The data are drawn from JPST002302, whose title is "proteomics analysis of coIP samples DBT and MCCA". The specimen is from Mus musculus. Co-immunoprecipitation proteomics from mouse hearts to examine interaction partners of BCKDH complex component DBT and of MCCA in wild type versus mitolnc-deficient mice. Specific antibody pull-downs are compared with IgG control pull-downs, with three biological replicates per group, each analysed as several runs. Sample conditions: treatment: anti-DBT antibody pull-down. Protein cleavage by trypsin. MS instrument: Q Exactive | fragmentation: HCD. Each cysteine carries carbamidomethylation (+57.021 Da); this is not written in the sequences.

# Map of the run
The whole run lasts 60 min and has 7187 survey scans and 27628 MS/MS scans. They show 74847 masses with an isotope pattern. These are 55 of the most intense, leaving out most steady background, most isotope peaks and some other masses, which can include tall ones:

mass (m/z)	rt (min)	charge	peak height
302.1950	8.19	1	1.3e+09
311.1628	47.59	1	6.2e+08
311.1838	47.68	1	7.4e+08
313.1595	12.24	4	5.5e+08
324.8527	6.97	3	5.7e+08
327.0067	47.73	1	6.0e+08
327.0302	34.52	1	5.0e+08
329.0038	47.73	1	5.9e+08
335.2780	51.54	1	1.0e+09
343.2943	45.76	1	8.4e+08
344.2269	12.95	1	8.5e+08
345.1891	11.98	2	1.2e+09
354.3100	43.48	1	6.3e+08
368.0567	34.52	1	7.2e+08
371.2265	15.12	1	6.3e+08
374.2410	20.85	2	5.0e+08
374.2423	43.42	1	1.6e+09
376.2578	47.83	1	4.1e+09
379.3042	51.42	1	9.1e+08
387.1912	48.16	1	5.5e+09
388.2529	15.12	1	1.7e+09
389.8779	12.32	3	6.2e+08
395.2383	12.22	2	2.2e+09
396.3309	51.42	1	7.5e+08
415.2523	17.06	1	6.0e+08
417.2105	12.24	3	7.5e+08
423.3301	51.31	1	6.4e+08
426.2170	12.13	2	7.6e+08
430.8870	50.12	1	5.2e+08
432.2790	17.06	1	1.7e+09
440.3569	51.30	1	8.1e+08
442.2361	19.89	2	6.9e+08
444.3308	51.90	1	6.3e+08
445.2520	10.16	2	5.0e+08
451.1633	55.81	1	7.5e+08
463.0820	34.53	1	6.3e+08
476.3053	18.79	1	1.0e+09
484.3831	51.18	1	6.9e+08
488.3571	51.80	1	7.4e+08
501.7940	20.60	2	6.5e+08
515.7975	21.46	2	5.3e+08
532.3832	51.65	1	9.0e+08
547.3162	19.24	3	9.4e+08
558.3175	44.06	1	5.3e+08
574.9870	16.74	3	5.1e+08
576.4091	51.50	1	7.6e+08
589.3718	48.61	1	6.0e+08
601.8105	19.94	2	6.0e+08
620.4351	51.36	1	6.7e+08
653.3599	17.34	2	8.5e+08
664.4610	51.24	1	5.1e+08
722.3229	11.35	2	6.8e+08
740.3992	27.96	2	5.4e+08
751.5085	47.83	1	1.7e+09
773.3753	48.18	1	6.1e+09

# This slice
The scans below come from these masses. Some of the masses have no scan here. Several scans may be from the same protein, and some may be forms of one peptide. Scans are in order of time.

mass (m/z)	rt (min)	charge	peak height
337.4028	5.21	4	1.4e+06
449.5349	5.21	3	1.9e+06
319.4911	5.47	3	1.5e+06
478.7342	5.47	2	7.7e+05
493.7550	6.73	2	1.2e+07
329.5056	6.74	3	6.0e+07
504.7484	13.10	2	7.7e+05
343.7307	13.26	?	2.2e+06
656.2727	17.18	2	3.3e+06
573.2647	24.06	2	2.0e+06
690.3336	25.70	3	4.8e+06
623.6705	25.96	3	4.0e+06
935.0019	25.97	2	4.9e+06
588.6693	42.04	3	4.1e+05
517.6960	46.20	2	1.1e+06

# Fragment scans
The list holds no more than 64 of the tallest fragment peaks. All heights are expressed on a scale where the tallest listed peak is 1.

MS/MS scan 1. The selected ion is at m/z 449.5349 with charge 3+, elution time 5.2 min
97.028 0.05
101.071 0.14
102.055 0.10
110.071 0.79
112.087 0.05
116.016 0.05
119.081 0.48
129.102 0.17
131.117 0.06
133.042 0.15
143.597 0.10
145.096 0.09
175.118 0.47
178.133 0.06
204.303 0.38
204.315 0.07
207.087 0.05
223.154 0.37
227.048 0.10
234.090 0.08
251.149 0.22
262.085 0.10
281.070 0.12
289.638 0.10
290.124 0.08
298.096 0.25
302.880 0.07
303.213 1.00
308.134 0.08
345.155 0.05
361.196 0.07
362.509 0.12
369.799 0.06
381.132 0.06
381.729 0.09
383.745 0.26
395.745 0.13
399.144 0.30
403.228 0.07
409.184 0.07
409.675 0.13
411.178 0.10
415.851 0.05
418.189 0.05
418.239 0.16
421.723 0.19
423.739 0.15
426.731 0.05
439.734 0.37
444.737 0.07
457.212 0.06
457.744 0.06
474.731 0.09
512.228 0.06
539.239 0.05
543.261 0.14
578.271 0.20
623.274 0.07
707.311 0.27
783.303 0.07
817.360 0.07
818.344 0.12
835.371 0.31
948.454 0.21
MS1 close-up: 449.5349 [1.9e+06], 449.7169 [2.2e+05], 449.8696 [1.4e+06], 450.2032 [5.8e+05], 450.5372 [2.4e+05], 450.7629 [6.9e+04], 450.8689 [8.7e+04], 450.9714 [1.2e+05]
Interpretation: TCHIQECDKR (confidence 0.99)
Annotated peaks: [(101.071, "imm Q"), (102.055, "imm E"), (110.071, "imm H"), (112.087, "imm R-NH3"), (133.042, "imm C(cam)"), (143.597, "y2-NH3 2+"), (175.118, "y1"), (223.154, "internal HI-CO"), (234.090, "a2"), (251.149, "internal HI"), (262.085, "b2"), (289.638, "y4 2+"), (298.096, "internal CH"), (303.213, "y2"), (345.155, "y5-H2O 2+"), (362.509, "y8 3+"), (381.132, "b3-H2O"), (399.144, "b3"), (409.184, "y6-H2O 2+"), (409.675, "y6-NH3 2+"), (411.178, "internal CHI"), (415.851, "y9 3+"), (418.189, "y6 2+"), (418.239, "y3"), (474.731, "y7 2+"), (512.228, "b4"), (539.239, "internal CHIQ"), (543.261, "y8 2+"), (578.271, "y4"), (623.274, "y9 2+"), (707.311, "y5"), (817.360, "y6-H2O"), (818.344, "y6-NH3"), (835.371, "y6"), (948.454, "y7")]

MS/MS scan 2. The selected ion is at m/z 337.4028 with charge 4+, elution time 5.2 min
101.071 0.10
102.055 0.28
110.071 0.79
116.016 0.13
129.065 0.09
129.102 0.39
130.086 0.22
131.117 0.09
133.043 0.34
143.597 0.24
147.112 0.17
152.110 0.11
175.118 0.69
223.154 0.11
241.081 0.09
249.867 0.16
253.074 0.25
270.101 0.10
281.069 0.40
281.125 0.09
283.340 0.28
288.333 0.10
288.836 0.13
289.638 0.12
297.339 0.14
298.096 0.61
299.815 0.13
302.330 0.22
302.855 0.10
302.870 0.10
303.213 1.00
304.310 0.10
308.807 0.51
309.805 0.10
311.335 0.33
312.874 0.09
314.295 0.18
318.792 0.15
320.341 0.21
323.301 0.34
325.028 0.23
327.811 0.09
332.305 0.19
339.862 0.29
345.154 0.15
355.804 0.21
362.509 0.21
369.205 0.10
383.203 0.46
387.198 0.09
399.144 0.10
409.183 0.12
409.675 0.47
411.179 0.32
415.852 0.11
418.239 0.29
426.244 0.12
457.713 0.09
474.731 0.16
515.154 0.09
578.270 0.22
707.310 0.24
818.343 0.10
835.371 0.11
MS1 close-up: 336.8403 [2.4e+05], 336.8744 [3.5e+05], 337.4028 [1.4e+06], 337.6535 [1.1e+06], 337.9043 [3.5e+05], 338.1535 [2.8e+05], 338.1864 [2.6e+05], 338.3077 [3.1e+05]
Same neutral mass as scan 1, at another charge and at about the same time. The peaks in common include scan 1's y3, y4, y4 2+, y5, y6, y7 2+, y8 3+ and y9 3+.
Interpretation: TCHIQECDKR (confidence 0.99)
Annotated peaks: [(101.071, "imm Q"), (102.055, "imm E"), (110.071, "imm H"), (133.043, "imm C(cam)"), (143.597, "y2-NH3 2+"), (152.110, "y2 2+"), (175.118, "y1"), (281.125, "y4-NH3 2+"), (289.638, "y4 2+"), (303.213, "y2"), (345.154, "y5-H2O 2+"), (362.509, "y8 3+"), (399.144, "b3"), (409.183, "y6-H2O 2+"), (409.675, "y6-NH3 2+"), (411.179, "internal CHI"), (415.852, "y9 3+"), (418.239, "y3"), (474.731, "y7 2+"), (578.270, "y4"), (707.310, "y5"), (818.343, "y6-NH3"), (835.371, "y6")]

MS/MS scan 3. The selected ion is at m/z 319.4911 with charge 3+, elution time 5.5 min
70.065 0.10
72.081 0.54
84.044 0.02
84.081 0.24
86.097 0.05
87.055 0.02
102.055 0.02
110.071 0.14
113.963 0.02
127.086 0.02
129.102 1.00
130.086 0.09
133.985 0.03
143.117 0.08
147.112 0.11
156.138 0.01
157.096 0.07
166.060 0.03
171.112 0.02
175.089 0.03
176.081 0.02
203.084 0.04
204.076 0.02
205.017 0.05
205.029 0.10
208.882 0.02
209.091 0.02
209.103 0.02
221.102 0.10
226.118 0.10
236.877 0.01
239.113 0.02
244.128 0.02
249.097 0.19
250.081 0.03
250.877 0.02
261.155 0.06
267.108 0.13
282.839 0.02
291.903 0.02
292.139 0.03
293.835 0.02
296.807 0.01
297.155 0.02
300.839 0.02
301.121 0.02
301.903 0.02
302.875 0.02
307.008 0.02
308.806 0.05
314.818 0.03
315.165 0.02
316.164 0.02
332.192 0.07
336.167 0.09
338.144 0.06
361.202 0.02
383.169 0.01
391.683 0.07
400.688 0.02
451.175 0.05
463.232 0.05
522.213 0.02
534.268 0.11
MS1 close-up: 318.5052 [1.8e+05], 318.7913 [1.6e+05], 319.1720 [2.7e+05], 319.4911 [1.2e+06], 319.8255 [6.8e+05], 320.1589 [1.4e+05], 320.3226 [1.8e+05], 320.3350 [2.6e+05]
Interpretation: GVEHAMANK (confidence 0.99)
Annotated peaks: [(72.081, "imm V"), (84.044, "imm E-H2O"), (84.081, "imm K-NH3"), (87.055, "imm N"), (102.055, "imm E"), (110.071, "imm H"), (129.102, "a2"), (130.086, "y1-NH3"), (147.112, "y1"), (157.096, "b2"), (175.089, "internal AM-CO"), (203.084, "internal AM"), (209.103, "internal HA"), (239.113, "internal EH-CO"), (244.128, "y2-NH3"), (249.097, "internal EH-H2O"), (261.155, "y2"), (267.108, "internal EH"), (315.165, "y3-NH3"), (332.192, "y3"), (336.167, "y6 2+"), (338.144, "internal EHA"), (391.683, "y7-H2O 2+"), (400.688, "y7 2+"), (463.232, "y4"), (534.268, "y5")]

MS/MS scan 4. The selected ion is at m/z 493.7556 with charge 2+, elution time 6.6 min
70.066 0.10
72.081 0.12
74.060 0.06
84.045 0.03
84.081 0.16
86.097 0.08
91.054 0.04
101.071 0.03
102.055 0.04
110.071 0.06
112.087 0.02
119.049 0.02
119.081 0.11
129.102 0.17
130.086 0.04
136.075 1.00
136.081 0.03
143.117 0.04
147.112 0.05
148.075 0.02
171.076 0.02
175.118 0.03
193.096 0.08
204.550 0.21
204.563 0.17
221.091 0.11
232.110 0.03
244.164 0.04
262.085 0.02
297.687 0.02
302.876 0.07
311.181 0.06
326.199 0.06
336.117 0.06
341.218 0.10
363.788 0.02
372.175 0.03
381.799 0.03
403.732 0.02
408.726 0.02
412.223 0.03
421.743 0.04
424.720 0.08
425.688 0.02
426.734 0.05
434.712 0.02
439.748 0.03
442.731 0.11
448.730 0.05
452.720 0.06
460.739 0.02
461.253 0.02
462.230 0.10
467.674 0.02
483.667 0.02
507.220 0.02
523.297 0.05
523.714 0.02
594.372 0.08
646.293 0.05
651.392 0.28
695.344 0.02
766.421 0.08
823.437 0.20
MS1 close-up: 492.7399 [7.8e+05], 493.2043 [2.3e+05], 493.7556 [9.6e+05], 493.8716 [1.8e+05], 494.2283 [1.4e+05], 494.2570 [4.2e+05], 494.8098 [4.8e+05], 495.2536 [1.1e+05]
Interpretation: YGDGPRPPK (confidence 0.99)
Annotated peaks: [(70.066, "imm P"), (84.081, "imm K-NH3"), (112.087, "imm R-NH3"), (129.102, "y1-H2O"), (130.086, "y1-NH3"), (136.075, "imm Y"), (147.112, "y1"), (193.096, "a2"), (221.091, "b2"), (244.164, "y2"), (297.687, "y5 2+"), (311.181, "internal GPR"), (326.199, "y6 2+"), (336.117, "b3"), (341.218, "y3"), (372.175, "b7 2+"), (412.223, "y8 2+"), (594.372, "y5"), (646.293, "b6"), (651.392, "y6"), (766.421, "y7"), (823.437, "y8")]

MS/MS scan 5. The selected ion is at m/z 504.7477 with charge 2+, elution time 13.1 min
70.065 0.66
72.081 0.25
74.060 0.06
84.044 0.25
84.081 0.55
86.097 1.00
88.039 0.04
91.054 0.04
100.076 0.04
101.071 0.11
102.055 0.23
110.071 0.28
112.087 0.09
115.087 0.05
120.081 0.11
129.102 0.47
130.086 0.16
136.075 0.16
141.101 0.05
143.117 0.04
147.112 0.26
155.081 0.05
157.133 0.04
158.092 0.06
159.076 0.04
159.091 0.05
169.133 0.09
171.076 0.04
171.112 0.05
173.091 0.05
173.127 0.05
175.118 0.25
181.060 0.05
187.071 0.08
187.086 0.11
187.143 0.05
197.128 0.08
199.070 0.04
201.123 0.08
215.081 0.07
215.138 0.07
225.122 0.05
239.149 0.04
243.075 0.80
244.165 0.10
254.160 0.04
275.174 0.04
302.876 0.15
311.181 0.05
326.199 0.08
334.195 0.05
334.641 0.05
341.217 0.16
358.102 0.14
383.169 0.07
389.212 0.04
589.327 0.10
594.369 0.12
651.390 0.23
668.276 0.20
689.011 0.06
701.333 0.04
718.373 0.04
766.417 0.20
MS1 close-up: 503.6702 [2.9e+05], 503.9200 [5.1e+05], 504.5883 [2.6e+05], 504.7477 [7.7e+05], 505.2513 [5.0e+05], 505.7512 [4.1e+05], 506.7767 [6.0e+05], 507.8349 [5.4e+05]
Interpretation: no confident match

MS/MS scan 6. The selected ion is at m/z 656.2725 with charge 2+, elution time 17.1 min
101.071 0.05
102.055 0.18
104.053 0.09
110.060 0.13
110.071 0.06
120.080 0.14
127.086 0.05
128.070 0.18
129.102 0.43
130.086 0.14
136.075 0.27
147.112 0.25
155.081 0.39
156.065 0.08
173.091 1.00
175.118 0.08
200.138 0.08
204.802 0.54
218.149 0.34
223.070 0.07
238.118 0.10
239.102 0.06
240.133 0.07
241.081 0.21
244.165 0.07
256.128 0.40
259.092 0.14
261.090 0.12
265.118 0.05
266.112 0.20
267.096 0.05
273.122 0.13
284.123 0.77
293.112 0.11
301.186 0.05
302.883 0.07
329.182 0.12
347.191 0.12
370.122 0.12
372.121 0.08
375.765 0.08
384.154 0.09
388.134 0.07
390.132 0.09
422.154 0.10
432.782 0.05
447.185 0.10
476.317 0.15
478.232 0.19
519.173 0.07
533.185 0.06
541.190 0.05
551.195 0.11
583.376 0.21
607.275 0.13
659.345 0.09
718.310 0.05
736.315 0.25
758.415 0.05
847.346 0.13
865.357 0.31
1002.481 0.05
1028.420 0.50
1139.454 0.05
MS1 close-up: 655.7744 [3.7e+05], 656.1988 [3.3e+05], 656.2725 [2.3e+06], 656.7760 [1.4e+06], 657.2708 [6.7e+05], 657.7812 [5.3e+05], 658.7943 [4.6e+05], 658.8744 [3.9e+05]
Interpretation: (pyro)-QEYDEM(ox)VAEAK (confidence 0.99)
Annotated peaks: [(101.071, "imm Q"), (102.055, "imm E"), (104.053, "imm M"), (129.102, "y1-H2O"), (130.086, "y1-NH3"), (136.075, "imm Y"), (147.112, "y1"), (200.138, "y2-H2O"), (218.149, "y2"), (223.070, "b2-H2O"), (241.081, "b2"), (329.182, "y3-H2O"), (347.191, "y3"), (519.173, "b4")]

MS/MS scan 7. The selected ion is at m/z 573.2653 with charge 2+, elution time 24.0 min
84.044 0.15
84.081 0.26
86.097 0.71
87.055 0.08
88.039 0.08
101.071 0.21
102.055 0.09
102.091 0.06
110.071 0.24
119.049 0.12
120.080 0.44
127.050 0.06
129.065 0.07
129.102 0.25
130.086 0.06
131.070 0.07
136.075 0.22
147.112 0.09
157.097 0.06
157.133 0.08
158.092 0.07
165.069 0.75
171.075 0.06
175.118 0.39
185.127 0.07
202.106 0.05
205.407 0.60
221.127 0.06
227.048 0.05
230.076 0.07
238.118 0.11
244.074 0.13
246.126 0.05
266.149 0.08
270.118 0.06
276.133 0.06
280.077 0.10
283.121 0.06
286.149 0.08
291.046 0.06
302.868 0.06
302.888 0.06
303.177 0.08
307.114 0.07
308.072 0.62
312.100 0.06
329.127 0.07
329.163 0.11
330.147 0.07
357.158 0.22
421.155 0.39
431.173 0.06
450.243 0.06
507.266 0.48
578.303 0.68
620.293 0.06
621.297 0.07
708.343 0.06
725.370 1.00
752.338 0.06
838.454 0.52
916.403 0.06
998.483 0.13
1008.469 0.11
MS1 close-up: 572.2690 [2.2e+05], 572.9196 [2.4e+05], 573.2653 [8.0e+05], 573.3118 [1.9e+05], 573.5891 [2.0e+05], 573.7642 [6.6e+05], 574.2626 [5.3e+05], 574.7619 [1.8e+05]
Interpretation: M(ox)CLFAGFQR (confidence 0.99)
Annotated peaks: [(84.044, "imm Q-NH3"), (86.097, "imm L/I"), (101.071, "imm Q"), (120.080, "imm F"), (129.065, "internal AG"), (158.092, "y1-NH3"), (175.118, "y1"), (244.074, "b2-CH4SO"), (276.133, "internal FQ"), (280.077, "a2"), (286.149, "y2-NH3"), (303.177, "y2"), (308.072, "b2"), (357.158, "b3-CH4SO"), (421.155, "b3"), (450.243, "y3"), (507.266, "y4"), (578.303, "y5"), (708.343, "y6-NH3"), (725.370, "y6"), (838.454, "y7"), (998.483, "y8")]

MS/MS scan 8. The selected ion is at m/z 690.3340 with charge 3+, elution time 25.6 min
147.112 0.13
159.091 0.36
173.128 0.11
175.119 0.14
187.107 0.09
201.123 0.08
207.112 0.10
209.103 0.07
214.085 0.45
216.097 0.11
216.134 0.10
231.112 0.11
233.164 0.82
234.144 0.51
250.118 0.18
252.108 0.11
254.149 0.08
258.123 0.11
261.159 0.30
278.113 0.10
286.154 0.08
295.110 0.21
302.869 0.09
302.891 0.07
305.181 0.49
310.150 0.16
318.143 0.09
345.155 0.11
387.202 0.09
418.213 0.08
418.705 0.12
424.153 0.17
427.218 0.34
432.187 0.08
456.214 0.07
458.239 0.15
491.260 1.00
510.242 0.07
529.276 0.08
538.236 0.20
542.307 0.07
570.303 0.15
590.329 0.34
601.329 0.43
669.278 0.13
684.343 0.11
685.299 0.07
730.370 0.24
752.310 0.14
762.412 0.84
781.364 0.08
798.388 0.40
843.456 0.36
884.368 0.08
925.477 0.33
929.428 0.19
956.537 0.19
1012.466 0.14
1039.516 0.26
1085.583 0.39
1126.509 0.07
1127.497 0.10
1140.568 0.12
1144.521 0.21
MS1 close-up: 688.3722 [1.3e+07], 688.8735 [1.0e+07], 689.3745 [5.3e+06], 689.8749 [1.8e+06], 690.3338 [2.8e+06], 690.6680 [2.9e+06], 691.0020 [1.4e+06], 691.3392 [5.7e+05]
Interpretation: LFTAHNNMTNYATVWASK (confidence 0.99)
Annotated peaks: [(147.112, "y1"), (159.091, "imm W"), (173.128, "internal TV-CO"), (201.123, "internal TV"), (209.103, "internal AH"), (216.097, "internal TN"), (216.134, "y2-H2O"), (233.164, "a2"), (234.144, "y2"), (250.118, "internal NY-CO"), (252.108, "internal HN"), (258.123, "internal WA"), (261.159, "b2"), (278.113, "internal NY"), (286.154, "internal VW"), (305.181, "y3"), (310.150, "internal TAH"), (345.155, "internal WAS"), (387.202, "internal TVW"), (456.214, "b8-H2O 2+"), (458.239, "internal ATVW"), (491.260, "y4"), (542.307, "a5"), (570.303, "b5"), (590.329, "y5"), (684.343, "b6"), (762.412, "y7"), (781.364, "b7-NH3"), (798.388, "b7"), (925.477, "y8"), (929.428, "b8"), (1012.466, "b9-H2O"), (1039.516, "y9"), (1126.509, "b10-H2O"), (1127.497, "b10-NH3"), (1140.568, "y10"), (1144.521, "b10")]

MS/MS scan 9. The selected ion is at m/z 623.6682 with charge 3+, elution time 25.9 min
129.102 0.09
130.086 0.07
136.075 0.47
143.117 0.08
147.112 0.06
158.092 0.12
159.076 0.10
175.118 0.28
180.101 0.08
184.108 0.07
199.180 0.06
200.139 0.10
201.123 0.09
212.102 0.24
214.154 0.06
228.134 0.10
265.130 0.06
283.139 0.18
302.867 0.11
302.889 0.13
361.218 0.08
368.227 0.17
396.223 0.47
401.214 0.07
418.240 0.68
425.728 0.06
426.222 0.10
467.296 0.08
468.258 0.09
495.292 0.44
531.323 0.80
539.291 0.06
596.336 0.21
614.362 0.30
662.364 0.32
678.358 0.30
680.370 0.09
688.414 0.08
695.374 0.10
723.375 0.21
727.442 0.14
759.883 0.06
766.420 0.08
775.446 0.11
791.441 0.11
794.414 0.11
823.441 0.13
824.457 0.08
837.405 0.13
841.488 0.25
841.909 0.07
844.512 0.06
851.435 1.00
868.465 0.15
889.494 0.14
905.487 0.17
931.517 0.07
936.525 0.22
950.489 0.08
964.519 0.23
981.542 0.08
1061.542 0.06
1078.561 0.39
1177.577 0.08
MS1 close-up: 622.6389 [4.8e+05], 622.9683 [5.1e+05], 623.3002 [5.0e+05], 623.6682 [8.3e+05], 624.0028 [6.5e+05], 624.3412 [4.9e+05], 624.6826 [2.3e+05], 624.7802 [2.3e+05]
Interpretation: (pyro)-QISRPSAAGINLM(ox)IGSVR (confidence 0.99)
Annotated peaks: [(158.092, "y1-NH3"), (159.076, "internal SA"), (175.118, "y1"), (200.139, "internal IN-CO"), (201.123, "internal IS"), (228.134, "internal IN"), (361.218, "y3"), (396.223, "y7 2+"), (401.214, "y4-NH3"), (418.240, "y4"), (426.222, "b9 2+"), (468.258, "b4"), (531.323, "y5"), (614.362, "y6-CH4SO"), (678.358, "y6"), (723.375, "b7"), (727.442, "y7-CH4SO"), (766.420, "a8"), (791.441, "y7"), (794.414, "b8"), (823.441, "a9"), (841.488, "y8-CH4SO"), (851.435, "b9"), (905.487, "y8"), (936.525, "a10"), (964.519, "b10"), (1061.542, "b11-NH3"), (1078.561, "b11")]

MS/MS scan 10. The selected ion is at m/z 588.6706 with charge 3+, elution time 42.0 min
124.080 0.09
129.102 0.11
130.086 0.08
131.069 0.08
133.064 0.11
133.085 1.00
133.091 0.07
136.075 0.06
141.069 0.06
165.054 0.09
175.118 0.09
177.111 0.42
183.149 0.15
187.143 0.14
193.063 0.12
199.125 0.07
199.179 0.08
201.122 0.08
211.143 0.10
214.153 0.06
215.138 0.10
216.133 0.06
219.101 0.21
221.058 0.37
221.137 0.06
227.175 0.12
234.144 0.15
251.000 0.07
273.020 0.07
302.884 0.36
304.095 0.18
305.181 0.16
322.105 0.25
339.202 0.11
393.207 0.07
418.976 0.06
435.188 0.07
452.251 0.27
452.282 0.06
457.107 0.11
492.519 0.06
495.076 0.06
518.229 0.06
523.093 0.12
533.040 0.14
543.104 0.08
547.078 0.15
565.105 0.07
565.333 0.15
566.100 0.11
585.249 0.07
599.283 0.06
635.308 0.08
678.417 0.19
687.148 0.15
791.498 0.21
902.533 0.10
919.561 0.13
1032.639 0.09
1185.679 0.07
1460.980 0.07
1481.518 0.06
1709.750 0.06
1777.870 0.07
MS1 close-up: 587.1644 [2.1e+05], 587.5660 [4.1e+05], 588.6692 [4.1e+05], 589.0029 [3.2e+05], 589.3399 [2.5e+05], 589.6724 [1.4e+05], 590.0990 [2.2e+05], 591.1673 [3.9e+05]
Interpretation: GM(diox)TLVTPLQLLLFASK (confidence 0.85) / anything else (confidence 0.15)
Annotated peaks: [(129.102, "y1-H2O"), (130.086, "y1-NH3"), (193.063, "a2"), (216.133, "y2-H2O"), (221.058, "b2"), (234.144, "y2"), (304.095, "b3-H2O"), (305.181, "y3"), (322.105, "b3"), (339.202, "internal PLQ"), (435.188, "b4"), (452.251, "y4"), (452.282, "internal PLQL"), (565.333, "y5"), (635.308, "b6"), (678.417, "y6"), (791.498, "y7"), (902.533, "y8-NH3"), (919.561, "y8"), (1032.639, "y9")]

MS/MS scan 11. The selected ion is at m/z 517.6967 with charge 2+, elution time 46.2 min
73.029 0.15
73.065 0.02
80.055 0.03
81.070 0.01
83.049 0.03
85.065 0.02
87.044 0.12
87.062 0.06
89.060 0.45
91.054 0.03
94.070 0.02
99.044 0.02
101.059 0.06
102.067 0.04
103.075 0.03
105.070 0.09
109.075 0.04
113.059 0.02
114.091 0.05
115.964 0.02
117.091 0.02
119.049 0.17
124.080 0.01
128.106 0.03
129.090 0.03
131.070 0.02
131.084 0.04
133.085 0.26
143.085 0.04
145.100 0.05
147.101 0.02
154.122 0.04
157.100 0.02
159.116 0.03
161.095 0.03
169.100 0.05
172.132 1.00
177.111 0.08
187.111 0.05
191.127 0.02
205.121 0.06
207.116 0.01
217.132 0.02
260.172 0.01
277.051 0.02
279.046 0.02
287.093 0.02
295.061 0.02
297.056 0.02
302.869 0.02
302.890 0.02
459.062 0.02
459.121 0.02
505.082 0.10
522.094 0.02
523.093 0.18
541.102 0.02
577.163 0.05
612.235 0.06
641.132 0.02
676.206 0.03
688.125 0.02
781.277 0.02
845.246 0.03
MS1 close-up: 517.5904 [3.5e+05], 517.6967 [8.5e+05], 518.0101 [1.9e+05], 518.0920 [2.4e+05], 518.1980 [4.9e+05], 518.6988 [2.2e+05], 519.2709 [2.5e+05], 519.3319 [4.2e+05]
Interpretation: unassigned

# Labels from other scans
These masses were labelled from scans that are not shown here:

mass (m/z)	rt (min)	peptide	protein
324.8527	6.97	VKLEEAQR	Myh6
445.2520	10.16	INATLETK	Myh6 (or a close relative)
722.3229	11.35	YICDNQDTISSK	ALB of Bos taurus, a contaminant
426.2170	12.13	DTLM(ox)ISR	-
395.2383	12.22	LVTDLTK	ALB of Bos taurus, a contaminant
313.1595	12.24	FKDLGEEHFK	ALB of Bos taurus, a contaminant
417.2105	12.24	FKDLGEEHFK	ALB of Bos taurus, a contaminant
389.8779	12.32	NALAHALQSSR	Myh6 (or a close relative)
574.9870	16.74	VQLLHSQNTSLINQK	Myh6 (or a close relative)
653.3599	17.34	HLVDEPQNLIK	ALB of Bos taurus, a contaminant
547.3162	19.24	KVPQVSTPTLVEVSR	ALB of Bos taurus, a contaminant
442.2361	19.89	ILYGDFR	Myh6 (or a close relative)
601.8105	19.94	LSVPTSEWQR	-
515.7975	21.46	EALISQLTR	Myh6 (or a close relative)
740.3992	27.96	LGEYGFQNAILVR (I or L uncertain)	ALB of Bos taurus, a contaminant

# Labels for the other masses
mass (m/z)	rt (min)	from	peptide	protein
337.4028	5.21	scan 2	TCHIQECDKR	Thbs1
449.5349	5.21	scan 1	TCHIQECDKR	Thbs1
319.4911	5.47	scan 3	GVEHAMANK	Thbs1
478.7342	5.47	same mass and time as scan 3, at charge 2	GVEHAMANK	Thbs1
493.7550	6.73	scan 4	YGDGPRPPK	Dhx9
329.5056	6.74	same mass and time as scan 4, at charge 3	YGDGPRPPK	Dhx9
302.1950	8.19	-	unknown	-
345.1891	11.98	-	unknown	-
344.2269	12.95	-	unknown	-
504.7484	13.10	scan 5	unknown	-
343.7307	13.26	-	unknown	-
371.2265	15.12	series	probably a PEG-type polymer or detergent, in a series with steps of C2H4O	-
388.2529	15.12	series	probably a PEG-type polymer or detergent, in a series with steps of C2H4O	-
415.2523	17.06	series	probably a PEG-type polymer or detergent, in a series with steps of C2H4O	-
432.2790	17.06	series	probably a PEG-type polymer or detergent, in a series with steps of C2H4O	-
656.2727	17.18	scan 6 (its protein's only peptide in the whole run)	(pyro)-QEYDEM(ox)VAEAK	Tbc1d12 (rests on one peptide)
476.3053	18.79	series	probably a PEG-type polymer or detergent, in a series with steps of C2H4O	-
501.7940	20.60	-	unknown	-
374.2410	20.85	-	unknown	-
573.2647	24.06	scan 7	M(ox)CLFAGFQR	Hnrnpu
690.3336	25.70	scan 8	LFTAHNNMTNYATVWASK	Dhx9
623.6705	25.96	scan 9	(pyro)-QISRPSAAGINLM(ox)IGSVR	Dhx9
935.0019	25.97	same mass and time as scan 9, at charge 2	(pyro)-QISRPSAAGINLM(ox)IGSVR	Dhx9
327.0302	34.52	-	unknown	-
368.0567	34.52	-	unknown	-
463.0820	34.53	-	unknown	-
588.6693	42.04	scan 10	GM(diox)TLVTPLQLLLFASK	Dhx9
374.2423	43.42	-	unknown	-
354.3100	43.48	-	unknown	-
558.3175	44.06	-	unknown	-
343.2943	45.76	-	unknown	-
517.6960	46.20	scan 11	unknown	-
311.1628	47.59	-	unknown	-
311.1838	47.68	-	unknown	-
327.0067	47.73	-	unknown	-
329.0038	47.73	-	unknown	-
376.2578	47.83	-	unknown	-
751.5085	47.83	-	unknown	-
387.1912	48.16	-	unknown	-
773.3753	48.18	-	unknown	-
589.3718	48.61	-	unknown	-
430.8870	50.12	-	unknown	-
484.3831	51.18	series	probably a PEG-type polymer or detergent, in a series with steps of C2H4O	-
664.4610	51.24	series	probably a PEG-type polymer or detergent, in a series with steps of C2H4O	-
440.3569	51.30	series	probably a PEG-type polymer or detergent, in a series with steps of C2H4O	-
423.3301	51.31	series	probably a PEG-type polymer or detergent, in a series with steps of C2H4O	-
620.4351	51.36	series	probably a PEG-type polymer or detergent, in a series with steps of C2H4O	-
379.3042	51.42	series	probably a PEG-type polymer or detergent, in a series with steps of C2H4O	-
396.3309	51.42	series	probably a PEG-type polymer or detergent, in a series with steps of C2H4O	-
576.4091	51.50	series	probably a PEG-type polymer or detergent, in a series with steps of C2H4O	-
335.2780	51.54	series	probably a PEG-type polymer or detergent, in a series with steps of C2H4O	-
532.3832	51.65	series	probably a PEG-type polymer or detergent, in a series with steps of C2H4O	-
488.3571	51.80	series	probably a PEG-type polymer or detergent, in a series with steps of C2H4O	-
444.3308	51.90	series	probably a PEG-type polymer or detergent, in a series with steps of C2H4O	-
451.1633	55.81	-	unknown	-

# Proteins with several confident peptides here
- Scans 1, 2 and 3: 2 peptides of Thrombospondin-1 (Thbs1, P35441). These scans cover residues 422-431 and 633-641 of its 1170 residues.
- Scans 4, 8, 9 and 10: 4 peptides of ATP-dependent RNA helicase A (Dhx9, O70133). These scans cover residues 740-757, 1060-1075 and 1138-1164 of its 1380 residues.